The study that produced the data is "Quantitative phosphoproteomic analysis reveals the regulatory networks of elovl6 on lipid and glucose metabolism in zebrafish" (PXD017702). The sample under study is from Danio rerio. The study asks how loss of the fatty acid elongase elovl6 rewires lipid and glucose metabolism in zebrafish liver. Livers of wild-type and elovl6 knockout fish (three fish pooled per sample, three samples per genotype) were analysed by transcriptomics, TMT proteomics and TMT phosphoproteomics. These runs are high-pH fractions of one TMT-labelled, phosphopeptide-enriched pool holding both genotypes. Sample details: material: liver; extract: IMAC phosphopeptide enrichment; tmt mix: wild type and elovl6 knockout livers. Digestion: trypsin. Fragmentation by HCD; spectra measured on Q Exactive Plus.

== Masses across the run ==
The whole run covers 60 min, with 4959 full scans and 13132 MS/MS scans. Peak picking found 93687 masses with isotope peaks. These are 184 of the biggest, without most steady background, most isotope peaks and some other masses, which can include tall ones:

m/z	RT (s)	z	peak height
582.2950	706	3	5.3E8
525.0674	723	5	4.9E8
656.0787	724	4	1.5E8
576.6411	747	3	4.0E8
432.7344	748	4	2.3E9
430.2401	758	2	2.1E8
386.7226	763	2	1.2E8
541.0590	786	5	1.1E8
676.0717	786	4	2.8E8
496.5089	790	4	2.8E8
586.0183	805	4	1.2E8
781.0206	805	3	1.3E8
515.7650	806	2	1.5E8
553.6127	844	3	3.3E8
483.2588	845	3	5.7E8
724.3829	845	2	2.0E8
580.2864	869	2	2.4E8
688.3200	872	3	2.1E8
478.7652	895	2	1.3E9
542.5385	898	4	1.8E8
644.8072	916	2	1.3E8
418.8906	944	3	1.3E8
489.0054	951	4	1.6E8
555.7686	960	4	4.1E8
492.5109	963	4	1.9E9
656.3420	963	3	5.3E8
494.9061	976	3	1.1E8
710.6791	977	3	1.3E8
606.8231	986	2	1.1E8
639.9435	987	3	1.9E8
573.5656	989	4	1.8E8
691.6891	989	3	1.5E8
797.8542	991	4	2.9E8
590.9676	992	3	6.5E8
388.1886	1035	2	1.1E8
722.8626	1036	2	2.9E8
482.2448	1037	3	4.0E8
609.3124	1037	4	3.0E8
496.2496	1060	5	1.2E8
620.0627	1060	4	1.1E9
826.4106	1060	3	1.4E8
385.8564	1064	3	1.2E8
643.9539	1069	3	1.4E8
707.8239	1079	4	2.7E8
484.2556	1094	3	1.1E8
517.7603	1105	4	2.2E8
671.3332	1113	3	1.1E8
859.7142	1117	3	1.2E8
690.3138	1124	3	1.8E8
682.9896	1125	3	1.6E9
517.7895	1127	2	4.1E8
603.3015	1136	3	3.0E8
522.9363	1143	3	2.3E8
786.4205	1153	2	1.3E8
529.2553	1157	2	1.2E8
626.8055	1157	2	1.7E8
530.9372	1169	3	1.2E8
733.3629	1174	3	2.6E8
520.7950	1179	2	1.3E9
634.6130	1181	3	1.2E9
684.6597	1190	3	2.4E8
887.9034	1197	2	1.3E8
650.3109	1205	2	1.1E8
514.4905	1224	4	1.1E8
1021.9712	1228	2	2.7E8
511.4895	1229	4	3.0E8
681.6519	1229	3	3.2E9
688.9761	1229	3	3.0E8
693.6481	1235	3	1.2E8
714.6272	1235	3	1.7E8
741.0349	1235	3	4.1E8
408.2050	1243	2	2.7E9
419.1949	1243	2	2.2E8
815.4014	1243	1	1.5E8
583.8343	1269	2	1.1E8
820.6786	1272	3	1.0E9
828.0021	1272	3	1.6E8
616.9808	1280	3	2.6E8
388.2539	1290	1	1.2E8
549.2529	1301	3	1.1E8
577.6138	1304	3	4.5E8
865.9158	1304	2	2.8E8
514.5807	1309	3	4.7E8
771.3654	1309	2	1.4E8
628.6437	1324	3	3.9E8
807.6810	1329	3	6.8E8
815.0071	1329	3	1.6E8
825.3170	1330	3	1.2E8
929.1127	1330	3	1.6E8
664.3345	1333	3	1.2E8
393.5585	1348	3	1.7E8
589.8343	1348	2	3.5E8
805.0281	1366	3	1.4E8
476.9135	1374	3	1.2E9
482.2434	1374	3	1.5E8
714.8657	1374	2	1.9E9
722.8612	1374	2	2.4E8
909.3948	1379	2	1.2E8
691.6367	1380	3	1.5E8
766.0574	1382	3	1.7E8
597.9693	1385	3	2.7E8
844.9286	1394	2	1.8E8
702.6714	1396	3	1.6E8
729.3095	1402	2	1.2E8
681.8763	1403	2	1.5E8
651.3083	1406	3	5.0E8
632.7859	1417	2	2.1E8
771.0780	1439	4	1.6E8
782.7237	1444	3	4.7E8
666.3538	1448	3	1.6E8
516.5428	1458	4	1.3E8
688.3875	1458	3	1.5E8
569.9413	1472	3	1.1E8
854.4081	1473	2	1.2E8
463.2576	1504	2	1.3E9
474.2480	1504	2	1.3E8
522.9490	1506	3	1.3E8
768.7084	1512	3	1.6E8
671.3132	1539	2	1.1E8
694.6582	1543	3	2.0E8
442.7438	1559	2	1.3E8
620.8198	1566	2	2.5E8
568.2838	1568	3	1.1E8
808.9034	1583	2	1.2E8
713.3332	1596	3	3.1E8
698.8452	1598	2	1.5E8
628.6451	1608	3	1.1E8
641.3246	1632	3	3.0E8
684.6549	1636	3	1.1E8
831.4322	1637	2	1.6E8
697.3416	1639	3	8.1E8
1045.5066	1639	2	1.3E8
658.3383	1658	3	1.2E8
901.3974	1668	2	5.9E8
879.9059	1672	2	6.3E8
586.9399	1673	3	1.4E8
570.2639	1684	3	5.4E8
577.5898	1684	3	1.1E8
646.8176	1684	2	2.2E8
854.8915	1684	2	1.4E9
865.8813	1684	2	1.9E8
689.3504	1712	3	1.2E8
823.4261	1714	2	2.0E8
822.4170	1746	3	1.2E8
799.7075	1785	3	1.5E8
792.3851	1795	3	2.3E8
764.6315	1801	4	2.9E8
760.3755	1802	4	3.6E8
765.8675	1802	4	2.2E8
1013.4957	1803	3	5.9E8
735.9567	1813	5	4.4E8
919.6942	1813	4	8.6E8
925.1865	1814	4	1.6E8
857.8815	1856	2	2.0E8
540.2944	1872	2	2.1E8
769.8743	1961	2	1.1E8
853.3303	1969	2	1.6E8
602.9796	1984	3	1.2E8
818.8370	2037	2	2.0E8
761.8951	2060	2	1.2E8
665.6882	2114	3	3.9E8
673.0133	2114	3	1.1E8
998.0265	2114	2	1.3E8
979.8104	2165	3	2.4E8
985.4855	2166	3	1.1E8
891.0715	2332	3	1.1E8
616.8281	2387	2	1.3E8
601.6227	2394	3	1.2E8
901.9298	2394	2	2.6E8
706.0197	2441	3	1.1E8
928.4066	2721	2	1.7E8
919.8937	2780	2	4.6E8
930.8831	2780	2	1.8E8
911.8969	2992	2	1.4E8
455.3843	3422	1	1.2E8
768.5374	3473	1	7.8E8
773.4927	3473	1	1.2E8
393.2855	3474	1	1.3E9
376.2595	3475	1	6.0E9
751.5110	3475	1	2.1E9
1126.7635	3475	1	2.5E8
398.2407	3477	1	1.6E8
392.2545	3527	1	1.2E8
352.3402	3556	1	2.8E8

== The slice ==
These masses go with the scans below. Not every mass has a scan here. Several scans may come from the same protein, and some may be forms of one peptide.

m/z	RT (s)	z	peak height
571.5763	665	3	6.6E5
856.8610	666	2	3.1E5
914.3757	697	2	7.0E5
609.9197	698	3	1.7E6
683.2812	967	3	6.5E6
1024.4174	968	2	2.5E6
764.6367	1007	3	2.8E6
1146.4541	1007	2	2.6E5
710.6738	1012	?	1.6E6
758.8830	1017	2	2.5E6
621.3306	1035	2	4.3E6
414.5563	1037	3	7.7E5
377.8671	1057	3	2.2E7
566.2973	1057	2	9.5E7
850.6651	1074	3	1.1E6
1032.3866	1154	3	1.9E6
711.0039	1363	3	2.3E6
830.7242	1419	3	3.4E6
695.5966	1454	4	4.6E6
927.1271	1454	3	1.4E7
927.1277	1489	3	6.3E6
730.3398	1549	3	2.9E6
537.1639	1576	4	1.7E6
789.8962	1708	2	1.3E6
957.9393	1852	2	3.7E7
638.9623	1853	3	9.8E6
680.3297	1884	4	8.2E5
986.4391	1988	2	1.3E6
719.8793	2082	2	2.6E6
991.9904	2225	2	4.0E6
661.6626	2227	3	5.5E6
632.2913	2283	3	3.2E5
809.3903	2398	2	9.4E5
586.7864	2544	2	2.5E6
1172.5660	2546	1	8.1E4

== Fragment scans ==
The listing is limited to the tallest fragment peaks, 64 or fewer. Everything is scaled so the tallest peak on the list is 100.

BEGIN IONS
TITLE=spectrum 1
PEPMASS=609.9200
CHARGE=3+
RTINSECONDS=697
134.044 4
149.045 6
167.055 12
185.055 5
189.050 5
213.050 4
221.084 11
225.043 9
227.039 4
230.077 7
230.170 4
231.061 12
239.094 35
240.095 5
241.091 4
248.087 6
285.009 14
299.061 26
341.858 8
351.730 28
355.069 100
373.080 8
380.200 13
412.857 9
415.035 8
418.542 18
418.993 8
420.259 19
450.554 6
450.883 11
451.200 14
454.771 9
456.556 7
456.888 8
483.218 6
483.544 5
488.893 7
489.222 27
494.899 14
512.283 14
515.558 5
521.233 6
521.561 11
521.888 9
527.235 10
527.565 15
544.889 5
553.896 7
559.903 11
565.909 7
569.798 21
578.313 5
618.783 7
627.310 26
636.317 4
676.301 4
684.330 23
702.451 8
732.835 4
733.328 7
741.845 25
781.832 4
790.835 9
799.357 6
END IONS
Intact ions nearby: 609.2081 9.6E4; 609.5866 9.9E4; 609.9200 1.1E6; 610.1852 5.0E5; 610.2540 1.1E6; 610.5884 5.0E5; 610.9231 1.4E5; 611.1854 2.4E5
Ions assigned: 134.044 is y1 | 248.087 is y2 | 702.451 is b2 | 351.730 is b2^2+ | 420.259 is b3^2+ | 618.783 is b6^2+ | 676.301 is b7^2+ | 733.328 is b8^2+ | 790.835 is b9^2+ | 230.077 is y2-18 | 231.061 is y2-17 | 454.771 is b4-98^2+ | 512.283 is b5-98^2+ | 569.798 is b6-98^2+ | 627.310 is b7-98^2+ | 684.330 is b8-98^2+ | 741.845 is b9-98^2+ | 781.832 is b9-18^2+ | 230.170 is whole tag
Peptide candidates: {"(+229.16)-K(+229.16)DHS(+79.97)DDDNDND": "99%"}
Source protein: Nuclear ubiquitous casein and cyclin-dependent kinase substrate 1b (nucks1b, A6H8R5)

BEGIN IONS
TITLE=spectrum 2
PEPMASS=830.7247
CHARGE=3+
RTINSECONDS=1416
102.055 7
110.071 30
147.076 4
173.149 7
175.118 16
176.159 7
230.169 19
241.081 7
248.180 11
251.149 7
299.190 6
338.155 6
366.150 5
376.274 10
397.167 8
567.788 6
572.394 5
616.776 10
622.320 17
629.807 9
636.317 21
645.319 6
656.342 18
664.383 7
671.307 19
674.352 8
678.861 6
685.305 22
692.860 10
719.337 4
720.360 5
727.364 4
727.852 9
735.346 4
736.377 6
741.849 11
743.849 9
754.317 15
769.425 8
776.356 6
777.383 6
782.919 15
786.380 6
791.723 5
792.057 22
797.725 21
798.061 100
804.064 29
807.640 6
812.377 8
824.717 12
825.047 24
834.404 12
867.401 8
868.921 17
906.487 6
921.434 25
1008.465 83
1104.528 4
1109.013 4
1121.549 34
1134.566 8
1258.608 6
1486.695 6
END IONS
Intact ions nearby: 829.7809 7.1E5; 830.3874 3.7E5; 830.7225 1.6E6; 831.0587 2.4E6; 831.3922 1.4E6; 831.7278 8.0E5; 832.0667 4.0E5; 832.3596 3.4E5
Ions assigned: 175.118 is y1 | 720.360 is y7 | 777.383 is y8 | 834.404 is y9 | 921.434 is y10 | 1008.465 is y11 | 1121.549 is y12 | 1258.608 is y13 | 629.807 is y13^2+ | 1486.695 is y16 | 743.849 is y16^2+ | 812.377 is y17^2+ | 868.921 is y18^2+ | 397.167 is b1 | 754.317 is b4 | 867.401 is b5 | 616.776 is b9^2+ | 685.305 is b10^2+ | 741.849 is b11^2+ | 1104.528 is y12-17 | 656.342 is b4-98 | 769.425 is b5-98 | 906.487 is b6-98 | 1134.566 is b9-98 | 567.788 is b9-98^2+ | 636.317 is b10-98^2+ | 692.860 is b11-98^2+ | 736.377 is b12-98^2+ | 776.356 is b12-18^2+ | 798.061 is precursor-98^3+ | 824.717 is precursor-18^3+ | 825.047 is precursor-17^3+ | 251.149 is int LH | 366.150 is int HGGN | 102.055 is imm. E | 110.071 is imm. H | 230.169 is whole tag
Peptide candidates: {"(+229.16)-S(+79.97)IEDLHGGNHLSSGGSGSNISR": "99%"}
Source protein: Formin-like protein 2 isoform X1 (fmnl2a, A0AC58GFM2)

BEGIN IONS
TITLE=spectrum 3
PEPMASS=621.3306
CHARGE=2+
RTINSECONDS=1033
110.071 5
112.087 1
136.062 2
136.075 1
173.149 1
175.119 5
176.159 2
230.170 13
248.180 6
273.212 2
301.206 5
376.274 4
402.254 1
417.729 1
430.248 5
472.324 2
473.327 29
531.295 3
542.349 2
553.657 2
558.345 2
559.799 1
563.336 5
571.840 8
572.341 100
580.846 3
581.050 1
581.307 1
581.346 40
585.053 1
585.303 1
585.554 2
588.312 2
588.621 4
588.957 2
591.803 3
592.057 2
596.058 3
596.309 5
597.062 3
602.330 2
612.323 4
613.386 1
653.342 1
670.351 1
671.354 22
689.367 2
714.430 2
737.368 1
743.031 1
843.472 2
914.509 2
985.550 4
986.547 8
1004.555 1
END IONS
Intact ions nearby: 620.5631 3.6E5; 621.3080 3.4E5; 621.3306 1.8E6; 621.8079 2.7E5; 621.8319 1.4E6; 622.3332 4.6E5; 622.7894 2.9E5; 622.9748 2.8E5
Ions assigned: 376.274 is y1 | 473.327 is y2 | 301.206 is b1 | 430.248 is b2 | 531.295 is b3 | 602.330 is b4 | 542.349 is y3-98 | 613.386 is y4-98 | 714.430 is y5-98 | 843.472 is y6-98 | 671.354 is b5-98 | 273.212 is a1 | 402.254 is a2 | 572.341 is precursor-98^2+ | 612.323 is precursor-18^2+ | 230.170 is whole tag
Peptide candidates: {"(+229.16)-AETAS(+79.97)PK(+229.16)": "99%"}
Source protein: G kinase-anchoring protein 1 (gkap1, Q6NWC9)

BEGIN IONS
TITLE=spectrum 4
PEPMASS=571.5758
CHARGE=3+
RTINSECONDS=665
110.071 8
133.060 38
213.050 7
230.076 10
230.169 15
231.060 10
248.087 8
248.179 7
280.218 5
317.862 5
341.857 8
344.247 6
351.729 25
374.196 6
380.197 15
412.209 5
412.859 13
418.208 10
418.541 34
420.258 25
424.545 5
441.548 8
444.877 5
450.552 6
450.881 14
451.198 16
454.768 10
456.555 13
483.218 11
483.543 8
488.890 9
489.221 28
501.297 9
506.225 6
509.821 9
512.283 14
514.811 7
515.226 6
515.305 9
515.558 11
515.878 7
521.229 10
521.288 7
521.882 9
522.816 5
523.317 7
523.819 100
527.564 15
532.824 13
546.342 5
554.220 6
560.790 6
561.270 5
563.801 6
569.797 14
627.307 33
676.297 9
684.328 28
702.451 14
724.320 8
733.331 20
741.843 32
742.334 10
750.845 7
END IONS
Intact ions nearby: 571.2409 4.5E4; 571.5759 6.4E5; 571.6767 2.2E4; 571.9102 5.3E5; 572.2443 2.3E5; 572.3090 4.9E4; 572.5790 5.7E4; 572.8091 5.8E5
Compared with scan 1, this peptide measures about 115.03 Da lighter. The peaks in common include scan 1's b2, b2^2+, b3^2+ and b7^2+. Shifted by that mass, divided by the ion's charge: scan 1's b6^2+ to 561.270 (b5^2+ here).
Ions assigned: 133.060 is y1 | 248.087 is y2 | 702.451 is b2 | 351.729 is b2^2+ | 420.258 is b3^2+ | 561.270 is b5^2+ | 676.297 is b7^2+ | 230.076 is y2-18 | 231.060 is y2-17 | 454.768 is b4-98^2+ | 512.283 is b5-98^2+ | 569.797 is b6-98^2+ | 627.307 is b7-98^2+ | 684.328 is b8-98^2+ | 724.320 is b8-18^2+ | 741.843 is b9-98^2+ | 110.071 is imm. H | 230.169 is whole tag
Peptide candidates: {"(+229.16)-K(+229.16)DHS(+79.97)DDDNDN": "99%"}
Source protein: Nuclear ubiquitous casein and cyclin-dependent kinase substrate 1b (nucks1b, A6H8R5)

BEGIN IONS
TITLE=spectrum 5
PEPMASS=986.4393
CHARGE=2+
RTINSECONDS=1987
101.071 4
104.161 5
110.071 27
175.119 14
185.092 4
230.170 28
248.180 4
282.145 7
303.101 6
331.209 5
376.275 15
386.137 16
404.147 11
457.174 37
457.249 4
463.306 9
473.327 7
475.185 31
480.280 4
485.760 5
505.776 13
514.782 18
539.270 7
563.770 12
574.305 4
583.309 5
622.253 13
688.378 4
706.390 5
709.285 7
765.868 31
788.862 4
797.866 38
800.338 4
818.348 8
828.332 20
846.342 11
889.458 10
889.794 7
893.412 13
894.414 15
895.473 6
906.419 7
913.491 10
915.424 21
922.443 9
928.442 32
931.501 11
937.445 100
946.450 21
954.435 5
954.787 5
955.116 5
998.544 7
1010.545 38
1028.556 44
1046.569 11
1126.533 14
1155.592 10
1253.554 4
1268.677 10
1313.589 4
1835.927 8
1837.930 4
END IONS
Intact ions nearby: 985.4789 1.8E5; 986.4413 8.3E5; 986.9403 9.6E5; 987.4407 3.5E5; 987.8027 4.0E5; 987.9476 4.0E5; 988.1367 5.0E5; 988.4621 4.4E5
Ions assigned: 376.275 is y1 | 463.306 is y2 | 1126.533 is y8 | 563.770 is y8^2+ | 303.101 is b2 | 404.147 is b3 | 475.185 is b4 | 622.253 is b5 | 709.285 is b6 | 846.342 is b7 | 706.390 is y5-98 | 931.501 is y7-98 | 1028.556 is y8-98 | 514.782 is y8-98^2+ | 583.309 is y9-98^2+ | 386.137 is b3-18 | 457.174 is b4-18 | 828.332 is b7-18 | 818.348 is a7 | 937.445 is precursor-98^2+ | 101.071 is imm. Q | 110.071 is imm. H | 230.170 is whole tag
Peptide candidates: {"(+42.01)-METAFSHPPQSSS(+79.97)SK(+229.16)": "35%", "(+42.01)-METAFSHPPQSS(+79.97)SSK(+229.16)": "30%", "(+42.01)-METAFSHPPQS(+79.97)SSSK(+229.16)": "30%"}
Source protein: Kynurenine 3-monooxygenase (kmo, Q1RLY6)

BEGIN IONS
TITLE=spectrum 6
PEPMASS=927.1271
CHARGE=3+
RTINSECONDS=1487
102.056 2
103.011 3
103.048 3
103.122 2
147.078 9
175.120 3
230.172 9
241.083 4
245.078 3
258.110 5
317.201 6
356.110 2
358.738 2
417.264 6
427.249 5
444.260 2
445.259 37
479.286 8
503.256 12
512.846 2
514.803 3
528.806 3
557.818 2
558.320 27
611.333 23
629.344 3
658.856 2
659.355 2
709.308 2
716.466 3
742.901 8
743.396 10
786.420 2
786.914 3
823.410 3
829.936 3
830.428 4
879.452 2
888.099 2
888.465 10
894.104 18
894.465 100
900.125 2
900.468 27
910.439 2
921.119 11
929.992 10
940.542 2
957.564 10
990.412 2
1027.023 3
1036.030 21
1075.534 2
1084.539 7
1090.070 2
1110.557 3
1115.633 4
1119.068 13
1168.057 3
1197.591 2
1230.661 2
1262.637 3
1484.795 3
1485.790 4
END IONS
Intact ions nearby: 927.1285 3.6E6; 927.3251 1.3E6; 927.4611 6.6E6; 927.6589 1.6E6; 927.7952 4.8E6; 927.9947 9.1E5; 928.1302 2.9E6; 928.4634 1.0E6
Ions assigned: 175.120 is y1 | 503.256 is y5 | 957.564 is y7 | 479.286 is y7^2+ | 514.803 is y8^2+ | 1115.633 is y9 | 558.320 is y9^2+ | 658.856 is y11^2+ | 1484.795 is y13 | 742.901 is y13^2+ | 786.420 is y14^2+ | 829.936 is y15^2+ | 929.992 is y17^2+ | 1036.030 is y19^2+ | 1168.057 is y21^2+ | 317.201 is b1 | 445.259 is b2 | 709.308 is b4 | 940.542 is y7-17 | 1027.023 is y19-18^2+ | 1119.068 is y21-98^2+ | 427.249 is b2-18 | 611.333 is b4-98 | 823.410 is b6-98 | 910.439 is b7-98 | 990.412 is b7-18 | 1110.557 is b9-98 | 1197.591 is b10-98 | 1090.070 is b18-98^2+ | 417.264 is a2 | 894.465 is precursor-98^3+ | 921.119 is precursor-18^3+ | 659.355 is y11^2+ M+1 | 743.396 is y13^2+ M+1 | 1485.790 is y13 M+1
Peptide candidates: {"(+229.16)-SQPS(+79.97)PN(+0.98)SISSPASNSAPK(+229.16)PSSGR": "90%"}
Source protein: PDZ and LIM domain protein 5b isoform 2 (pdlim5b, Q7ZVC1)

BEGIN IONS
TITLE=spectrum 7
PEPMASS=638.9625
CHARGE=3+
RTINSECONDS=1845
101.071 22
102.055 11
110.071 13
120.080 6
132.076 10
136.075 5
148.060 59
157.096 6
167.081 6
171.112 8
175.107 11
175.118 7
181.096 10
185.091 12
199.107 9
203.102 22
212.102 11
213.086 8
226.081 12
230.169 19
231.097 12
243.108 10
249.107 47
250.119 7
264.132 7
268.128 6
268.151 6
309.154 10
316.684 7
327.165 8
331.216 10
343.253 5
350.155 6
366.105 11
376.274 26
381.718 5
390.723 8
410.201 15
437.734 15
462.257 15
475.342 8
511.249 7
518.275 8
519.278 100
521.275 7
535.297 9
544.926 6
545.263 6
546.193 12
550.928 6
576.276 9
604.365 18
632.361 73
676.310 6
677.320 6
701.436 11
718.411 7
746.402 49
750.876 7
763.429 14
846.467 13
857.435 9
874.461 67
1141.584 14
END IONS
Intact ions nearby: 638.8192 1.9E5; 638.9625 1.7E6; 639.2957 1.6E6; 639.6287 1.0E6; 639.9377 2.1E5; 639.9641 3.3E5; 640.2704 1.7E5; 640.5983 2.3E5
Ions assigned: 148.060 is y1 | 249.107 is y2 | 350.155 is y3 | 676.310 is y6 | 331.216 is b1 | 462.257 is b2 | 519.278 is b3 | 632.361 is b4 | 746.402 is b5 | 874.461 is b6 | 231.097 is y2-18 | 857.435 is b6-17 | 1141.584 is b9-98 | 604.365 is a4 | 718.411 is a5 | 846.467 is a6 | 157.096 is int PS-28 | 167.081 is int PS-18 | 171.112 is int GL | 175.107 is int TT-28 | 181.096 is int PT-18 | 185.091 is int PS | 199.107 is int PT | 203.102 is int TT | 243.108 is int NQ | 309.154 is int PTQ-18 | 327.165 is int PTQ | 366.105 is int PST(+79.97) | 101.071 is imm. Q | 102.055 is imm. E | 230.169 is whole tag
Peptide candidates: {"(+229.16)-TMGLNQPST(+79.97)PTQTTE": "50%", "(+229.16)-TMGLNQPS(+79.97)TPTQTTE": "45%"}
Source protein: Dual specificity mitogen-activated protein kinase kinase 2 (map2k2b, A9JRF0)

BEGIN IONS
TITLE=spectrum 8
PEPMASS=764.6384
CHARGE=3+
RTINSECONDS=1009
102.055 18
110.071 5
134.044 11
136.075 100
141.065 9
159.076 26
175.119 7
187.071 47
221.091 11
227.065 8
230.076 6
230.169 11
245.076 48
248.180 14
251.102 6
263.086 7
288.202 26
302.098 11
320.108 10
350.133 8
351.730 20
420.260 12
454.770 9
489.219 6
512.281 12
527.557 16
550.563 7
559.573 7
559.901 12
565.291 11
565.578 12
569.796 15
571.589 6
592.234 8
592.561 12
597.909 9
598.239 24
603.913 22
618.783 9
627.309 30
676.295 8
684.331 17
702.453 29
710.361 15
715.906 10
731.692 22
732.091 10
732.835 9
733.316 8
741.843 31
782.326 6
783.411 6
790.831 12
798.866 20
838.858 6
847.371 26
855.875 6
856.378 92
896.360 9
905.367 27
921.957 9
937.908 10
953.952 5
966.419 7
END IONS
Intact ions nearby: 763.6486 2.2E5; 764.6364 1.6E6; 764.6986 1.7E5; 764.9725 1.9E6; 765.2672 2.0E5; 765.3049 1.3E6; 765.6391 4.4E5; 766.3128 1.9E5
Compared with scan 1, this peptide measures about 464.16 Da heavier. Shared peaks include scan 1's b2, b2^2+, b3^2+, b6^2+, b7^2+, b8^2+, b9^2+ and y1.
Ions assigned: 134.044 is y1 | 263.086 is y2 | 320.108 is y3 | 702.453 is b2 | 351.730 is b2^2+ | 420.260 is b3^2+ | 618.783 is b6^2+ | 676.295 is b7^2+ | 733.316 is b8^2+ | 790.831 is b9^2+ | 905.367 is b11^2+ | 245.076 is y2-18 | 302.098 is y3-18 | 454.770 is b4-98^2+ | 512.281 is b5-98^2+ | 569.796 is b6-98^2+ | 627.309 is b7-98^2+ | 684.331 is b8-98^2+ | 741.843 is b9-98^2+ | 782.326 is b9-17^2+ | 798.866 is b10-98^2+ | 856.378 is b11-98^2+ | 896.360 is b11-18^2+ | 937.908 is b12-98^2+ | 966.419 is b13-98^2+ | 159.076 is int GE-28 | 187.071 is int GE | 221.091 is int YG | 230.076 is int DN | 350.133 is int YGE | 102.055 is imm. E | 110.071 is imm. H | 136.075 is imm. Y | 230.169 is whole tag
Peptide candidates: {"(+229.16)-K(+229.16)DHS(+79.97)DDDNDNDYGED": "99%"}
Source protein: Nuclear ubiquitous casein and cyclin-dependent kinase substrate 1b (nucks1b, A6H8R5)

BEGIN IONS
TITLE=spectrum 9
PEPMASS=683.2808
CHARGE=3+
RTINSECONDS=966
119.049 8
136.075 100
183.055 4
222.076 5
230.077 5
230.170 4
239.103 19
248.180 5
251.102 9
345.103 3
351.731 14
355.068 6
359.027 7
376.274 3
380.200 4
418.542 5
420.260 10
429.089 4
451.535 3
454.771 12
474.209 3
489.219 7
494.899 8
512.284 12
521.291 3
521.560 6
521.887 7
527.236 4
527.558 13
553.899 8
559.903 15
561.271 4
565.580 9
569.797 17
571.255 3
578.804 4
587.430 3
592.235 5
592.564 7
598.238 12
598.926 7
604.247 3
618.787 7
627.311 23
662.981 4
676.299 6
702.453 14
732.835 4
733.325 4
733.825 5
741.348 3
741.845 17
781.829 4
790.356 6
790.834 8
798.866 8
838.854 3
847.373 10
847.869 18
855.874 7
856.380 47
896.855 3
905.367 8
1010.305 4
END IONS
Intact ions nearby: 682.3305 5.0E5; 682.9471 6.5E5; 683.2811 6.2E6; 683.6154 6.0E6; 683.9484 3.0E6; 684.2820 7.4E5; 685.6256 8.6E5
Compared with scan 1, the neutral mass is about 220.08 Da heavier. The peaks in common include scan 1's b2, b2^2+, b3^2+, b6^2+, b7^2+, b8^2+ and b9^2+.
Ions assigned: 239.103 is y2 | 587.430 is b1 | 702.453 is b2 | 351.731 is b2^2+ | 420.260 is b3^2+ | 561.271 is b5^2+ | 618.787 is b6^2+ | 676.299 is b7^2+ | 733.325 is b8^2+ | 790.834 is b9^2+ | 905.367 is b11^2+ | 454.771 is b4-98^2+ | 512.284 is b5-98^2+ | 569.797 is b6-98^2+ | 627.311 is b7-98^2+ | 741.845 is b9-98^2+ | 781.829 is b9-18^2+ | 798.866 is b10-98^2+ | 838.854 is b10-18^2+ | 856.380 is b11-98^2+ | 896.855 is b11-17^2+ | 230.077 is int DN | 345.103 is int DDN | 136.075 is imm. Y | 230.170 is whole tag | 733.825 is b8^2+ M+1
Peptide candidates: {"(+229.16)-K(+229.16)DHS(+79.97)DDDNDNDYG": "99%"}
Source protein: Nuclear ubiquitous casein and cyclin-dependent kinase substrate 1b (nucks1b, A6H8R5)

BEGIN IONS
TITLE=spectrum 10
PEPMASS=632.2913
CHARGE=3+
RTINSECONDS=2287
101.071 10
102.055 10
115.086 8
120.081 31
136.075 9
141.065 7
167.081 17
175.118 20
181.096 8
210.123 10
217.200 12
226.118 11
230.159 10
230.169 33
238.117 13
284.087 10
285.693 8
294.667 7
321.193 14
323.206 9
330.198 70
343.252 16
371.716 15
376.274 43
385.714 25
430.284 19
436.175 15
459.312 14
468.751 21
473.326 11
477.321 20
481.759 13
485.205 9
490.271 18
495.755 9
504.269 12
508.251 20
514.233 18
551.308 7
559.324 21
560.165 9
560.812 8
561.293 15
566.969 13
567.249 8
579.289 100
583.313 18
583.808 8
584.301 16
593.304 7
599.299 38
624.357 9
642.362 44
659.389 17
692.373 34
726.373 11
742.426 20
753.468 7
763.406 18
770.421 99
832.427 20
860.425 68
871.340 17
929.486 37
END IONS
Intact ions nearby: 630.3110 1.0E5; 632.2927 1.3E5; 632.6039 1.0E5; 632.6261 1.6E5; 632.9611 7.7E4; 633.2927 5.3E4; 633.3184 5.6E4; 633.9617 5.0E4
Ions assigned: 175.118 is y1 | 508.251 is y4 | 579.289 is y5 | 692.373 is y6 | 763.406 is y7 | 514.233 is y9^2+ | 343.252 is b1 | 430.284 is b2 | 559.324 is b3 | 832.427 is y8-98 | 929.486 is y9-98 | 642.362 is b4-98 | 770.421 is b5-98 | 101.071 is imm. Q | 102.055 is imm. E | 230.169 is whole tag
Peptide candidates: {"(+229.16)-LSET(+79.97)QPS(+79.97)AIATTMR": "99%"}
Source protein: Eukaryotic translation initiation factor 6 (eif6, Q6ZM19)

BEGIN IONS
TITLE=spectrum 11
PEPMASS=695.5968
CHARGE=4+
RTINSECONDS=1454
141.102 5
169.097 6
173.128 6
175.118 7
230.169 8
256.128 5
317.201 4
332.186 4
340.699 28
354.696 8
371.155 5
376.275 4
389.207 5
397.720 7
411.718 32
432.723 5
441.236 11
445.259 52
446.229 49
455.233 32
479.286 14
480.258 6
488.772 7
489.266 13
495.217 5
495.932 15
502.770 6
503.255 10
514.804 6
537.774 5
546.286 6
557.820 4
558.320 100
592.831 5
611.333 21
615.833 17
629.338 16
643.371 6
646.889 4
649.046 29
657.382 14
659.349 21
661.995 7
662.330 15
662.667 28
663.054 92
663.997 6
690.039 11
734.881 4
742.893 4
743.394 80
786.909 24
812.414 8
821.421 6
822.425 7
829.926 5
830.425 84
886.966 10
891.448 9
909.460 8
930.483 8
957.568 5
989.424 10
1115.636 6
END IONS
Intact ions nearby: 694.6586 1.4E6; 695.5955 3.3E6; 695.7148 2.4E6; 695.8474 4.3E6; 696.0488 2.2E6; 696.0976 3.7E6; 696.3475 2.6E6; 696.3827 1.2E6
The same neutral mass as scan 6, at another charge. A modification may sit on another residue here, which would move the fragments between the two sites. The peaks in common include that scan's b2, y1, y5, y7, y7^2+, y8^2+, y9 and y9^2+.
Ions assigned: 175.118 is y1 | 503.255 is y5 | 957.568 is y7 | 479.286 is y7^2+ | 514.804 is y8^2+ | 1115.636 is y9 | 558.320 is y9^2+ | 615.833 is y10^2+ | 659.349 is y11^2+ | 743.394 is y13^2+ | 495.932 is y13^3+ | 786.909 is y14^2+ | 830.425 is y15^2+ | 886.966 is y16^2+ | 930.483 is y17^2+ | 317.201 is b1 | 445.259 is b2 | 734.881 is y13-17^2+ | 821.421 is y15-18^2+ | 611.333 is b4-98 | 822.425 is b6-98 | 909.460 is b7-98 | 989.424 is b7-18 | 141.102 is int PA-28 | 169.097 is int PA | 256.128 is int SPA | 371.155 is int PASN(+0.98) | 230.169 is whole tag
Peptide candidates: {"(+229.16)-SQPS(+79.97)PNSISSPASN(+0.98)SAPK(+229.16)PSSGR": "90%"}
Source protein: PDZ and LIM domain protein 5b isoform 2 (pdlim5b, Q7ZVC1)

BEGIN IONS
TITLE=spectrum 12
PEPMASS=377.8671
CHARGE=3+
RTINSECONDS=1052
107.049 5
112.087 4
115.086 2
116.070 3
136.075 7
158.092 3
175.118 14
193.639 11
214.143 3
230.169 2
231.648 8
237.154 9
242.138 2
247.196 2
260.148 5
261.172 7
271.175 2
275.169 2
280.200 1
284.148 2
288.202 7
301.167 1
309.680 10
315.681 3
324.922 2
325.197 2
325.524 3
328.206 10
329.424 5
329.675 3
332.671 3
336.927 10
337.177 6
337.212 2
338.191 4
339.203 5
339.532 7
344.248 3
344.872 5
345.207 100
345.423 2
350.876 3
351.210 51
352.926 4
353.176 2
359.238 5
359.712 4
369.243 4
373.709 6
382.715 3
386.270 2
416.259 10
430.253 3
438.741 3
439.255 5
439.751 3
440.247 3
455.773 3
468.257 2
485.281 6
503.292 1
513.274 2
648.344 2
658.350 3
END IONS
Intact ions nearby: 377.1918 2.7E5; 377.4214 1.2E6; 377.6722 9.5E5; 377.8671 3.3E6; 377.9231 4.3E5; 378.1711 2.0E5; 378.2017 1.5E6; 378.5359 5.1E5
Ions assigned: 175.118 is y1 | 288.202 is y2 | 359.238 is y3 | 416.259 is y4 | 386.270 is b1 | 193.639 is b1^2+ | 275.169 is b2^2+ | 158.092 is y1-17 | 271.175 is y2-17 | 485.281 is y5-98 | 648.344 is y6-98 | 309.680 is b3-98^2+ | 338.191 is b4-98^2+ | 373.709 is b5-98^2+ | 430.253 is b6-98^2+ | 345.207 is precursor-98^3+ | 112.087 is imm. R-17 | 136.075 is imm. Y | 230.169 is whole tag
Peptide candidates: {"(+229.16)-RYS(+79.97)GALR": "99%"}
Source protein: Ubiquitin carboxyl-terminal hydrolase (usp14, Q803B3)

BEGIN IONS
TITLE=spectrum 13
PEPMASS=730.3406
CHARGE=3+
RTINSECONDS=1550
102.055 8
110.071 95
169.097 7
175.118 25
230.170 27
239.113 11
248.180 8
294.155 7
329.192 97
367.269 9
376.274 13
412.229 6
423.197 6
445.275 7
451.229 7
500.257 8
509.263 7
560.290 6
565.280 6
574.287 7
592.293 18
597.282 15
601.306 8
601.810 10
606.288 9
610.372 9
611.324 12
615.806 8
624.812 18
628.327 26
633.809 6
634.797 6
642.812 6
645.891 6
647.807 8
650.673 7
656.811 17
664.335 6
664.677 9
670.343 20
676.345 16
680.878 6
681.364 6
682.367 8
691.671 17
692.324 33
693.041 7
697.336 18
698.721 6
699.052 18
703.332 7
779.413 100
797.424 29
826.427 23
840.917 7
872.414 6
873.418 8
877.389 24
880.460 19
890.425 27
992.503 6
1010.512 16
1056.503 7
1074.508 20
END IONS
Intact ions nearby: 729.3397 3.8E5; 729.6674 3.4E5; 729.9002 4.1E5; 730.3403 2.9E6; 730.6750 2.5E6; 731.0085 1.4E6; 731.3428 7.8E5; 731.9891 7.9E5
Ions assigned: 175.118 is y1 | 329.192 is y3 | 877.389 is y9 | 692.324 is b3 | 890.425 is b5 | 1074.508 is b7 | 606.288 is b8^2+ | 656.811 is b9^2+ | 412.229 is y4-98 | 611.324 is y7-98 | 682.367 is y8-98 | 779.413 is y9-98 | 880.460 is y10-98 | 509.263 is y11-98^2+ | 601.306 is y13-98^2+ | 628.327 is b3-64 | 826.427 is b5-64 | 872.414 is b5-18 | 1010.512 is b7-64 | 1056.503 is b7-18 | 597.282 is b8-18^2+ | 647.807 is b9-18^2+ | 664.335 is a3 | 169.097 is int PA | 239.113 is int HT | 423.197 is int TPSH | 102.055 is imm. E | 110.071 is imm. H | 230.170 is whole tag | 601.810 is y13-98^2+ M+1
Peptide candidates: {"(+229.16)-M(+15.99)WEPTPSHTPAGAAT(+79.97)PGR": "99%"}
Source protein: Splicing factor 3B subunit 1 (sf3b1, F1QQZ1)

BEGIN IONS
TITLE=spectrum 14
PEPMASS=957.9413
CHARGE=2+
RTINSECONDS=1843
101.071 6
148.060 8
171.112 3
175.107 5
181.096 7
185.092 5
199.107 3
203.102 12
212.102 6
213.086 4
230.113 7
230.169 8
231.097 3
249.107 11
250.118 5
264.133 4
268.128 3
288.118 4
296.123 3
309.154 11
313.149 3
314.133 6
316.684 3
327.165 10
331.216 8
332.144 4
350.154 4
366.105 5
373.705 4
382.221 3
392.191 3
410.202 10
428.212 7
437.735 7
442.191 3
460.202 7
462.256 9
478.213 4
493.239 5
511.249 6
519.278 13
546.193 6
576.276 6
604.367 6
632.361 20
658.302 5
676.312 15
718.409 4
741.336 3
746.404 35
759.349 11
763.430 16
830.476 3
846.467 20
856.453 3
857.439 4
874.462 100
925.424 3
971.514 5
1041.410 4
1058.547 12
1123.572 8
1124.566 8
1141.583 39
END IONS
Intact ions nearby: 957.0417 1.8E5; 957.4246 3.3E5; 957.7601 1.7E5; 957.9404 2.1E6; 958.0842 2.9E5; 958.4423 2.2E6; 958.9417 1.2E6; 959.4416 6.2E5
Ions assigned: 148.060 is y1 | 249.107 is y2 | 350.154 is y3 | 478.213 is y4 | 676.312 is y6 | 1041.410 is y9 | 331.216 is b1 | 462.256 is b2 | 519.278 is b3 | 632.361 is b4 | 746.404 is b5 | 874.462 is b6 | 971.514 is b7 | 1058.547 is b8 | 231.097 is y2-18 | 332.144 is y3-18 | 460.202 is y4-18 | 658.302 is y6-18 | 759.349 is y7-98 | 856.453 is b6-18 | 857.439 is b6-17 | 1141.583 is b9-98 | 604.367 is a4 | 718.409 is a5 | 846.467 is a6 | 171.112 is int GL | 175.107 is int TT-28 | 181.096 is int PT-18 | 185.092 is int PS | 199.107 is int PT | 203.102 is int TT | 212.102 is int TQ-18 | 230.113 is int TQ | 309.154 is int PTQ-18 | 313.149 is int QPS | 327.165 is int PTQ | 366.105 is int PST(+79.97) | 428.212 is int PTQT | 101.071 is imm. Q | 230.169 is whole tag
Peptide candidates: {"(+229.16)-TMGLNQPST(+79.97)PTQTTE": "98%"}
Source protein: Dual specificity mitogen-activated protein kinase kinase 2 (map2k2b, A9JRF0)

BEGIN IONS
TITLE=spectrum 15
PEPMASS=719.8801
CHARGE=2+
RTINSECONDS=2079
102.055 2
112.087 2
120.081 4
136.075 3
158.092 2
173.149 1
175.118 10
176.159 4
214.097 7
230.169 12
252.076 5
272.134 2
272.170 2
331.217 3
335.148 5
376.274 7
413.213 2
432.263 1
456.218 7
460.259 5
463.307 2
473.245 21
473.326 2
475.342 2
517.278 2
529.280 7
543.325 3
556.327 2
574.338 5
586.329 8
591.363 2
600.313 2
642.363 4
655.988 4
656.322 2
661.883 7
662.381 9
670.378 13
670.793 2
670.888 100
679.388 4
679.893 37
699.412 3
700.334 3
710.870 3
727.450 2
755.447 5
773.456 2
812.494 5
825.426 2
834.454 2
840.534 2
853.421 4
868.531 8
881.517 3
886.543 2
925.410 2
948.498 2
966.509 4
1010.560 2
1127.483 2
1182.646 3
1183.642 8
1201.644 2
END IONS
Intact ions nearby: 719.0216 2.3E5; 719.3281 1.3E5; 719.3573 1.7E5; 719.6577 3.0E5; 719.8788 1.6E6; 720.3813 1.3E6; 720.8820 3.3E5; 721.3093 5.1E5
Ions assigned: 175.118 is y1 | 473.245 is y4 | 586.329 is y5 | 699.412 is y6 | 812.494 is y7 | 331.217 is b1 | 460.259 is b2 | 853.421 is b5 | 966.509 is b6 | 158.092 is y1-17 | 272.134 is y2-17 | 456.218 is y4-17 | 881.517 is y8-98 | 1010.560 is y9-98 | 529.280 is b3-98 | 642.363 is b4-98 | 755.447 is b5-98 | 868.531 is b6-98 | 948.498 is b6-18 | 432.263 is a2 | 825.426 is a5 | 670.888 is precursor-98^2+ | 710.870 is precursor-18^2+ | 102.055 is imm. E | 112.087 is imm. R-17 | 230.169 is whole tag
Peptide candidates: {"(+229.16)-TES(+79.97)LIIPSNR": "99%"}
Source protein: Phosphofurin acidic cluster sorting protein 2 isoform X1 (pacs2, A0A8M3B5F0)

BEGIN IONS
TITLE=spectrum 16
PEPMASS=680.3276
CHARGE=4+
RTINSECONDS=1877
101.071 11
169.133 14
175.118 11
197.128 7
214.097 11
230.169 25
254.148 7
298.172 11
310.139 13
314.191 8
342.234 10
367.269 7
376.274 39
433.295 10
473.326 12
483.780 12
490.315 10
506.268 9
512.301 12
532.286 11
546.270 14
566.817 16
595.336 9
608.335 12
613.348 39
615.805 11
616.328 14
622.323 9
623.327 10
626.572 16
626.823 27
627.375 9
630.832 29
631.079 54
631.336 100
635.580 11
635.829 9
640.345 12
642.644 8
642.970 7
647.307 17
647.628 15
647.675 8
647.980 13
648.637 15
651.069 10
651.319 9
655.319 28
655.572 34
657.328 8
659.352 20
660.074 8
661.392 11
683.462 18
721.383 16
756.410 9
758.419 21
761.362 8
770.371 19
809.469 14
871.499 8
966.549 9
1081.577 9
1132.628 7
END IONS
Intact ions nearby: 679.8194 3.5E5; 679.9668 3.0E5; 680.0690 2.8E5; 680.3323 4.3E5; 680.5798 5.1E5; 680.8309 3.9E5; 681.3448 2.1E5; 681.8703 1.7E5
Ions assigned: 376.274 is y1 | 490.315 is y2 | 627.375 is y3 | 314.191 is y3^2+ | 756.410 is y4 | 966.549 is y6 | 483.780 is y6^2+ | 615.805 is y8^2+ | 512.301 is b3 | 613.348 is b4 | 809.469 is b6 | 1081.577 is b9 | 1132.628 is y8-98 | 566.817 is y8-98^2+ | 657.328 is y9-98^2+ | 770.371 is y11-98^2+ | 595.336 is b4-18 | 254.148 is int PVG | 101.071 is imm. Q | 230.169 is whole tag
Peptide candidates: {"(+229.16)-GPQTPVGSQPET(+79.97)PS(+79.97)PLEHNK(+229.16)": "98%"}
Source protein: Neurobeachin-like protein 2 (nbeal2, E7FAW3)

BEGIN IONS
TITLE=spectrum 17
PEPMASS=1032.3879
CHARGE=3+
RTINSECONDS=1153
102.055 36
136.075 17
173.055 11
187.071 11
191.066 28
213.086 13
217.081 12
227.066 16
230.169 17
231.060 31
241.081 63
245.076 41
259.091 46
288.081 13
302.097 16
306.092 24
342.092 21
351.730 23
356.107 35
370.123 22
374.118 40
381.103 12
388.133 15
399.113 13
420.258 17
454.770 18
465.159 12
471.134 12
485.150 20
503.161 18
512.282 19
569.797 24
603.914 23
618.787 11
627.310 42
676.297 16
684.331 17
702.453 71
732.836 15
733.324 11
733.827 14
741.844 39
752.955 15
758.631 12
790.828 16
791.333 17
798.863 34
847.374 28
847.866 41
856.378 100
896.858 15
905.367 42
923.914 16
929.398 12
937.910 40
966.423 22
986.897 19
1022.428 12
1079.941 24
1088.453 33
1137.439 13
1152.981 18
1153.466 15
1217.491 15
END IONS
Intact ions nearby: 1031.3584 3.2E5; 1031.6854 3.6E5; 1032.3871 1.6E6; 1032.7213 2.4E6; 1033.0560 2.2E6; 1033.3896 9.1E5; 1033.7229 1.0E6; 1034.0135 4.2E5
Compared with scan 8, this peptide measures about 803.25 Da heavier. Recurring here: that scan's b2, b2^2+, b3^2+, b6^2+, b7^2+, b8^2+, b9^2+ and b11^2+.
Ions assigned: 191.066 is y2 | 306.092 is y3 | 702.453 is b2 | 351.730 is b2^2+ | 420.258 is b3^2+ | 618.787 is b6^2+ | 676.297 is b7^2+ | 733.324 is b8^2+ | 790.828 is b9^2+ | 905.367 is b11^2+ | 986.897 is b12^2+ | 1137.439 is b15^2+ | 173.055 is y2-18 | 288.081 is y3-18 | 454.770 is b4-98^2+ | 512.282 is b5-98^2+ | 569.797 is b6-98^2+ | 627.310 is b7-98^2+ | 684.331 is b8-98^2+ | 741.844 is b9-98^2+ | 798.863 is b10-98^2+ | 856.378 is b11-98^2+ | 896.858 is b11-17^2+ | 937.910 is b12-98^2+ | 966.423 is b13-98^2+ | 1088.453 is b15-98^2+ | 1152.981 is b16-98^2+ | 1217.491 is b17-98^2+ | 187.071 is int GE | 217.081 is int ED-28 | 227.066 is int ED-18 | 231.060 is int DD | 241.081 is int EE-18 | 245.076 is int ED | 259.091 is int EE | 302.097 is int GED | 356.107 is int EDE-18 | 370.123 is int EEE-18 | 374.118 is int EDE | 388.133 is int EEE | 465.159 is int DYGE | 503.161 is int EDEE | 102.055 is imm. E | 136.075 is imm. Y | 230.169 is whole tag | 733.827 is b8^2+ M+1 | 791.333 is b9^2+ M+1
Peptide candidates: {"(+229.16)-K(+229.16)DHS(+79.97)DDDNDNDYGEDEEEEDDG": "99%"}
Source protein: Nuclear ubiquitous casein and cyclin-dependent kinase substrate 1b (nucks1b, A6H8R5)

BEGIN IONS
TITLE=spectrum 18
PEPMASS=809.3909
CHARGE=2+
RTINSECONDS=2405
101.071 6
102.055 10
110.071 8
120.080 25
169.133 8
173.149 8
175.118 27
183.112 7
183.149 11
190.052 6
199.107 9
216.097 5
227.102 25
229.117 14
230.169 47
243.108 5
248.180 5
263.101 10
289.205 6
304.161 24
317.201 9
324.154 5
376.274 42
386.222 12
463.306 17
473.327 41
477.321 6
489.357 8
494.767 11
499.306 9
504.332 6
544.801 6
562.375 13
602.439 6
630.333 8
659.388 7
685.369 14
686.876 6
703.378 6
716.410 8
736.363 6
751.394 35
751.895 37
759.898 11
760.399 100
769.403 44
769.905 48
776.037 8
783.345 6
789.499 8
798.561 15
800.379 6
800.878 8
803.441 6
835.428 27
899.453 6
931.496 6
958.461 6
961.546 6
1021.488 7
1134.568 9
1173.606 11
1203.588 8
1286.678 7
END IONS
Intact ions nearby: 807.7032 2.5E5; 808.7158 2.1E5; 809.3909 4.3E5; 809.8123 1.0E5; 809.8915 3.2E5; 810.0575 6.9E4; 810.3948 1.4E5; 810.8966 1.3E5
Ions assigned: 175.118 is y1 | 304.161 is y2 | 736.363 is y6 | 835.428 is y7 | 1021.488 is y9 | 1134.568 is y10 | 317.201 is b1 | 783.345 is b5 | 1203.588 is y11-98 | 386.222 is b2-98 | 499.306 is b3-98 | 685.369 is b5-98 | 289.205 is a1 | 760.399 is precursor-98^2+ | 800.379 is precursor-18^2+ | 800.878 is precursor-17^2+ | 102.055 is imm. E | 120.080 is imm. F | 230.169 is whole tag
Peptide candidates: {"(+229.16)-SS(+79.97)LADVGFVEER": "98%"}
Source protein: PDZ and LIM domain protein 5b isoform 2 (pdlim5b, Q7ZVC1)

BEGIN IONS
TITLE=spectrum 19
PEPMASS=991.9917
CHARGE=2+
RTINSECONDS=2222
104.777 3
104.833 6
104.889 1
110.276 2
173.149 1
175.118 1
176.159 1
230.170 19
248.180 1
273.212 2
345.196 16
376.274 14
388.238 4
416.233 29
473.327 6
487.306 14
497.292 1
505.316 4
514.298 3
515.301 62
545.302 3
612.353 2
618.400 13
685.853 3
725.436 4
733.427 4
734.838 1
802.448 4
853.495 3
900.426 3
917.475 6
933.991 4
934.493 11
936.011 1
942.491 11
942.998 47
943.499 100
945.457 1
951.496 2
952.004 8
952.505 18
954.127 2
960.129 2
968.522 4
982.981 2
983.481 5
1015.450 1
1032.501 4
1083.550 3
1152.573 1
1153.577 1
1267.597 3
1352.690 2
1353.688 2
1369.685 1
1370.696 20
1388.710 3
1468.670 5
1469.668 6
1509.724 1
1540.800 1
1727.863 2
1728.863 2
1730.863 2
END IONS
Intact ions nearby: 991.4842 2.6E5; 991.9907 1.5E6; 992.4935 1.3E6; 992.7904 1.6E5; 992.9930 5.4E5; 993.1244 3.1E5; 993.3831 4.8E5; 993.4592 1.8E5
Ions assigned: 376.274 is y1 | 505.316 is y2 | 618.400 is y3 | 733.427 is y4 | 900.426 is y5 | 1015.450 is y6 | 1468.670 is y10 | 734.838 is y10^2+ | 345.196 is b1 | 416.233 is b2 | 515.301 is b3 | 612.353 is b4 | 725.436 is b5 | 853.495 is b6 | 968.522 is b7 | 1083.550 is b8 | 802.448 is y5-98 | 917.475 is y6-98 | 1032.501 is y7-98 | 1370.696 is y10-98 | 685.853 is y10-98^2+ | 1540.800 is y12-98 | 497.292 is b3-18 | 951.496 is b7-17 | 1152.573 is b9-98 | 1267.597 is b10-98 | 1509.724 is b12-98 | 388.238 is a2 | 487.306 is a3 | 942.998 is precursor-98^2+ | 982.981 is precursor-18^2+ | 983.481 is precursor-17^2+ | 230.170 is whole tag | 943.499 is precursor-98^2+ M+1 | 1153.577 is b9-98 M+1 | 1469.668 is y10 M+1
Peptide candidates: {"(+229.16)-DAVPLQDDS(+79.97)DLEK(+229.16)": "99%"}
Source protein: Dynein, cytoplasmic 1, intermediate chain 2a (dync1i2a, E7F6H7)

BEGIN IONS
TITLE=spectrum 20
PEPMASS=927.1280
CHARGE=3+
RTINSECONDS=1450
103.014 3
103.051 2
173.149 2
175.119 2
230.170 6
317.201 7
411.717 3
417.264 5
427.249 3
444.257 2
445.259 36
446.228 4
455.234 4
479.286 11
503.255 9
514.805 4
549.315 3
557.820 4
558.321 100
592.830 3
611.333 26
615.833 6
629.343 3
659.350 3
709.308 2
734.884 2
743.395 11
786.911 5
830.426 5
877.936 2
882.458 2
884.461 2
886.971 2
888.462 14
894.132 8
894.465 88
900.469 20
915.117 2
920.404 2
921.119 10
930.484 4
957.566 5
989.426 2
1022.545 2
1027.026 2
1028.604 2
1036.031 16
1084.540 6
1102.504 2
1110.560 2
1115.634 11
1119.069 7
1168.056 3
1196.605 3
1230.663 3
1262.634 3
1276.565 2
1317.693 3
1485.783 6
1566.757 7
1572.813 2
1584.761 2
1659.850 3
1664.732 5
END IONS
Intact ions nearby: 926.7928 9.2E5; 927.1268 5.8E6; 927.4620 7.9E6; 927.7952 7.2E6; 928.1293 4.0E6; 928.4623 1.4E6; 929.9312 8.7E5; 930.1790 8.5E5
The same precursor as scan 6. A modification may sit on another residue here, which would move the fragments between the two sites. Recurring here: scan 6's y1, y5, y7, y7^2+, y8^2+, y9, y9^2+ and y21^2+.
Ions assigned: 175.119 is y1 | 503.255 is y5 | 957.566 is y7 | 479.286 is y7^2+ | 1028.604 is y8 | 514.805 is y8^2+ | 1115.634 is y9 | 558.321 is y9^2+ | 1230.663 is y10 | 615.833 is y10^2+ | 1317.693 is y11 | 659.350 is y11^2+ | 1485.783 is y13 | 743.395 is y13^2+ | 1572.813 is y14 | 786.911 is y14^2+ | 1168.056 is y21^2+ | 317.201 is b1 | 445.259 is b2 | 629.343 is b4 | 1664.732 is b14 | 549.315 is y9-18^2+ | 734.884 is y13-17^2+ | 1027.026 is y19-98^2+ | 1119.069 is y21-98^2+ | 427.249 is b2-18 | 611.333 is b4-18 | 1022.545 is b8-18 | 1196.605 is b10-98 | 1276.565 is b10-18 | 1566.757 is b14-98 | 417.264 is a2 | 894.465 is precursor-98^3+ | 921.119 is precursor-18^3+ | 230.170 is whole tag
Peptide candidates: {"(+229.16)-SQPSPNSIS(+79.97)SPASN(+0.98)SAPK(+229.16)PSSGR": "90%"}
Source protein: PDZ and LIM domain protein 5b isoform 2 (pdlim5b, Q7ZVC1)

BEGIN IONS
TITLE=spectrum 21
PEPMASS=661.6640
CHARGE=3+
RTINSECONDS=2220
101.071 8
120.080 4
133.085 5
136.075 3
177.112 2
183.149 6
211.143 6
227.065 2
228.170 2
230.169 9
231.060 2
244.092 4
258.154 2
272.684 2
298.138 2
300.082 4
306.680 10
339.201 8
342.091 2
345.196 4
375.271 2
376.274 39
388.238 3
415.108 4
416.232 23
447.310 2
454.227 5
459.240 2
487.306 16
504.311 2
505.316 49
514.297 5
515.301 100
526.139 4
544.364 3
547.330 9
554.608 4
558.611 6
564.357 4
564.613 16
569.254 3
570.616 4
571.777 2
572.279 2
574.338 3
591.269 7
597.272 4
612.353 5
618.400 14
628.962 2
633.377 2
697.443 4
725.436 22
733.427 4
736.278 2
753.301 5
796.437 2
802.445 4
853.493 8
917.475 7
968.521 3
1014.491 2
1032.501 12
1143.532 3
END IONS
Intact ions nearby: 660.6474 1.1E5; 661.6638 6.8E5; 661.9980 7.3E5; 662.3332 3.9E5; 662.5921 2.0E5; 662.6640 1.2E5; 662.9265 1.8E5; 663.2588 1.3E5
The same neutral mass as scan 19, in a different charge state and at about the same time. Shared peaks include scan 19's b4, b5, b6, b7, y1, y2, y3 and y4.
Ions assigned: 376.274 is y1 | 505.316 is y2 | 618.400 is y3 | 733.427 is y4 | 345.196 is b1 | 416.232 is b2 | 515.301 is b3 | 612.353 is b4 | 725.436 is b5 | 853.493 is b6 | 968.521 is b7 | 802.445 is y5-98 | 917.475 is y6-98 | 459.240 is y6-98^2+ | 1032.501 is y7-98 | 388.238 is a2 | 487.306 is a3 | 697.443 is a5 | 183.149 is int PL-28 | 211.143 is int PL | 231.060 is int DD | 244.092 is int QD | 339.201 is int PLQ | 454.227 is int PLQD | 569.254 is int PLQDD | 101.071 is imm. Q | 230.169 is whole tag
Peptide candidates: {"(+229.16)-DAVPLQDDS(+79.97)DLEK(+229.16)": "99%"}
Source protein: Dynein, cytoplasmic 1, intermediate chain 2a (dync1i2a, E7F6H7)

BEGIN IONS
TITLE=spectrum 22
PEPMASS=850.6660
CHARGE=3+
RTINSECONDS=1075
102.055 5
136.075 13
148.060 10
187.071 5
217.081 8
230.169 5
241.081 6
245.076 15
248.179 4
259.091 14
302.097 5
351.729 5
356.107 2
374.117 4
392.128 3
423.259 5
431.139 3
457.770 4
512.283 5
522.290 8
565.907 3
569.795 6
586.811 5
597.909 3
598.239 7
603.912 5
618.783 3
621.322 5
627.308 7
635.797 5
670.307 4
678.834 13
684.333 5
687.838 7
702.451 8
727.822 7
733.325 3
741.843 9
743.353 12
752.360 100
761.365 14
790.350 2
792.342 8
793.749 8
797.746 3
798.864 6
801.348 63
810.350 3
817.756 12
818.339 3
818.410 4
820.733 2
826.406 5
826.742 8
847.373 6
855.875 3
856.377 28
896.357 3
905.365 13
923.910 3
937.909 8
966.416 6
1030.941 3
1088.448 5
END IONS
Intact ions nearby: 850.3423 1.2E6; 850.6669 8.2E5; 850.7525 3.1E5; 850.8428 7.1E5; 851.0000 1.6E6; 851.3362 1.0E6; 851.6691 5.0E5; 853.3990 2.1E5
Compared with scan 8, this peptide measures about 258.08 Da heavier. Recurring here: scan 8's b2, b2^2+, b6^2+, b8^2+ and b11^2+. Shifted by that mass: that scan's y1 to 392.128 (y3 here).
Ions assigned: 148.060 is y1 | 392.128 is y3 | 702.451 is b2 | 351.729 is b2^2+ | 618.783 is b6^2+ | 733.325 is b8^2+ | 905.365 is b11^2+ | 259.091 is y2-18 | 374.117 is y3-18 | 512.283 is b5-98^2+ | 569.795 is b6-98^2+ | 627.308 is b7-98^2+ | 684.333 is b8-98^2+ | 741.843 is b9-98^2+ | 798.864 is b10-98^2+ | 856.377 is b11-98^2+ | 896.357 is b11-18^2+ | 937.909 is b12-98^2+ | 966.416 is b13-98^2+ | 1030.941 is b14-98^2+ | 1088.448 is b15-98^2+ | 302.097 is int GED | 431.139 is int GEDE | 102.055 is imm. E | 136.075 is imm. Y | 230.169 is whole tag
Peptide candidates: {"(+229.16)-K(+229.16)DHS(+79.97)DDDNDNDYGEDEE": "99%"}
Source protein: Nuclear ubiquitous casein and cyclin-dependent kinase substrate 1b (nucks1b, A6H8R5)

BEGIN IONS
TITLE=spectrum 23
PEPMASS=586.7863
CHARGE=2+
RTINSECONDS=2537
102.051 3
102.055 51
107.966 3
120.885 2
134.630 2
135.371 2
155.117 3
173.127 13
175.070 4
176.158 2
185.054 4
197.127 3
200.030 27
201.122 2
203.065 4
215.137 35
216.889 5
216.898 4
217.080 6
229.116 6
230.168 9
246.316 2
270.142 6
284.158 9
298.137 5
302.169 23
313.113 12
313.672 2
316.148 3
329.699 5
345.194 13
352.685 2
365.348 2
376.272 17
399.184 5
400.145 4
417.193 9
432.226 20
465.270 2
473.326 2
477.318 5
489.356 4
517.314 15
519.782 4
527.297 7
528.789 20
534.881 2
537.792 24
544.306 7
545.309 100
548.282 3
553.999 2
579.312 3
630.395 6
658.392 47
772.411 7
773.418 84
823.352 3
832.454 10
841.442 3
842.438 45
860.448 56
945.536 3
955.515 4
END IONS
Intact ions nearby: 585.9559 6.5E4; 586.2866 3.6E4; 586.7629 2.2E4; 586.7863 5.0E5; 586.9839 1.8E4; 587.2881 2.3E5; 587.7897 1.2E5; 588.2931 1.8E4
Ions assigned: 200.030 is y1 | 313.113 is y2 | 400.145 is y3 | 345.194 is b1 | 432.226 is b2 | 545.309 is b3 | 658.392 is b4 | 773.418 is b5 | 860.448 is b6 | 102.055 is y1-98 | 215.137 is y2-98 | 302.169 is y3-98 | 417.193 is y4-98 | 527.297 is b3-18 | 842.438 is b6-18 | 955.515 is b7-18 | 517.314 is a3 | 630.395 is a4 | 832.454 is a6 | 537.792 is precursor-98^2+ | 173.127 is int SL-28 | 175.070 is int DS-28 | 185.054 is int DS-18 | 201.122 is int SL | 203.065 is int DS | 229.116 is int ID | 298.137 is int IDS-18 | 316.148 is int IDS | 230.168 is whole tag
Peptide candidates: {"(+229.16)-DSLIDSLT(+79.97)": "99%"}
Source protein: Eukaryotic translation initiation factor 6 (eif6, Q6ZM19)

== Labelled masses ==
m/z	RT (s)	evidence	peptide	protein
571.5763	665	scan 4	(+229.16)-K(+229.16)DHS(+79.97)DDDNDN	nucks1b
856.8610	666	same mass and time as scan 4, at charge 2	(+229.16)-K(+229.16)DHS(+79.97)DDDNDN	nucks1b
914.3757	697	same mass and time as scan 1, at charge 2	(+229.16)-K(+229.16)DHS(+79.97)DDDNDND	nucks1b
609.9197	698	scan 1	(+229.16)-K(+229.16)DHS(+79.97)DDDNDND	nucks1b
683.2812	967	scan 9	(+229.16)-K(+229.16)DHS(+79.97)DDDNDNDYG	nucks1b
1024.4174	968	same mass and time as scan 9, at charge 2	(+229.16)-K(+229.16)DHS(+79.97)DDDNDNDYG	nucks1b
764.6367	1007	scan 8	(+229.16)-K(+229.16)DHS(+79.97)DDDNDNDYGED	nucks1b
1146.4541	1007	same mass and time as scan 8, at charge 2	(+229.16)-K(+229.16)DHS(+79.97)DDDNDNDYGED	nucks1b
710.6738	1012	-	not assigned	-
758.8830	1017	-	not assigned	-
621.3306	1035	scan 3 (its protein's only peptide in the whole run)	(+229.16)-AETAS(+79.97)PK(+229.16)	gkap1 (rests on one peptide)
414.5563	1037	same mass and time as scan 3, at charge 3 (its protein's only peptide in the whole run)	(+229.16)-AETAS(+79.97)PK(+229.16)	gkap1 (rests on one peptide)
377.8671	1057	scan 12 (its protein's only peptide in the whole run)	(+229.16)-RYS(+79.97)GALR	usp14 (rests on one peptide)
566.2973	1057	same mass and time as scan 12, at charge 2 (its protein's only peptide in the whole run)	(+229.16)-RYS(+79.97)GALR	usp14 (rests on one peptide)
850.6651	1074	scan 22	(+229.16)-K(+229.16)DHS(+79.97)DDDNDNDYGEDEE	nucks1b
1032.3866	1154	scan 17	(+229.16)-K(+229.16)DHS(+79.97)DDDNDNDYGEDEEEEDDG	nucks1b
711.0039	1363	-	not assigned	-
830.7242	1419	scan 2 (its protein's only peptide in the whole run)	(+229.16)-S(+79.97)IEDLHGGNHLSSGGSGSNISR	fmnl2a (rests on one peptide)
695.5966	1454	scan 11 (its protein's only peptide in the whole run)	(+229.16)-SQPS(+79.97)PNSISSPASN(+0.98)SAPK(+229.16)PSSGR	pdlim5b (rests on one peptide)
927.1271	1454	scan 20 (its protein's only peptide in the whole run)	(+229.16)-SQPSPNSIS(+79.97)SPASN(+0.98)SAPK(+229.16)PSSGR	pdlim5b (rests on one peptide)
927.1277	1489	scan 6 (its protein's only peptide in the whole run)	(+229.16)-SQPS(+79.97)PN(+0.98)SISSPASNSAPK(+229.16)PSSGR	pdlim5b (rests on one peptide)
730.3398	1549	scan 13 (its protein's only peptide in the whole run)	(+229.16)-M(+15.99)WEPTPSHTPAGAAT(+79.97)PGR	sf3b1 (rests on one peptide)
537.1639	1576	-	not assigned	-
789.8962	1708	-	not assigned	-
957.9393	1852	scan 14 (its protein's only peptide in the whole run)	(+229.16)-TMGLNQPST(+79.97)PTQTTE	map2k2b (rests on one peptide)
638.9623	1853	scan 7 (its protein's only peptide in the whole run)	(+229.16)-TMGLNQPST(+79.97)PTQTTE (site uncertain)	map2k2b (rests on one peptide)
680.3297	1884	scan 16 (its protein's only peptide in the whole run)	(+229.16)-GPQTPVGSQPET(+79.97)PS(+79.97)PLEHNK(+229.16)	nbeal2 (rests on one peptide)
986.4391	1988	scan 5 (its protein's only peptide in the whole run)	(+42.01)-METAFSHPPQSSS(+79.97)SK(+229.16) (site uncertain)	kmo (rests on one peptide)
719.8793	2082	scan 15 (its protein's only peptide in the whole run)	(+229.16)-TES(+79.97)LIIPSNR	pacs2 (rests on one peptide)
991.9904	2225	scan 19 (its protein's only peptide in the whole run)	(+229.16)-DAVPLQDDS(+79.97)DLEK(+229.16)	dync1i2a (rests on one peptide)
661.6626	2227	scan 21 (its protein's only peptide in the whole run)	(+229.16)-DAVPLQDDS(+79.97)DLEK(+229.16)	dync1i2a (rests on one peptide)
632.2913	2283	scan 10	(+229.16)-LSET(+79.97)QPS(+79.97)AIATTMR	eif6
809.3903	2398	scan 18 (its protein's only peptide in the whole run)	(+229.16)-SS(+79.97)LADVGFVEER	pdlim5b (rests on one peptide)
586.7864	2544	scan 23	(+229.16)-DSLIDSLT(+79.97)	eif6
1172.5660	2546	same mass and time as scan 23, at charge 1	(+229.16)-DSLIDSLT(+79.97)	eif6

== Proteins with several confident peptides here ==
- Scans 1, 4, 8, 9, 17 and 22: 6 peptides of Nuclear ubiquitous casein and cyclin-dependent kinase substrate 1b (nucks1b, A6H8R5). These scans cover residues 51-72 of its 300 residues.
- Scans 6, 11, 18 and 20: 2 peptides of PDZ and LIM domain protein 5b isoform 2 (pdlim5b, Q7ZVC1). These scans cover residues 182-204 and 483-494 of its 628 residues.
- Scans 10 and 23: 2 peptides of Eukaryotic translation initiation factor 6 (eif6, Q6ZM19). These scans cover residues 224-245 of its 245 residues.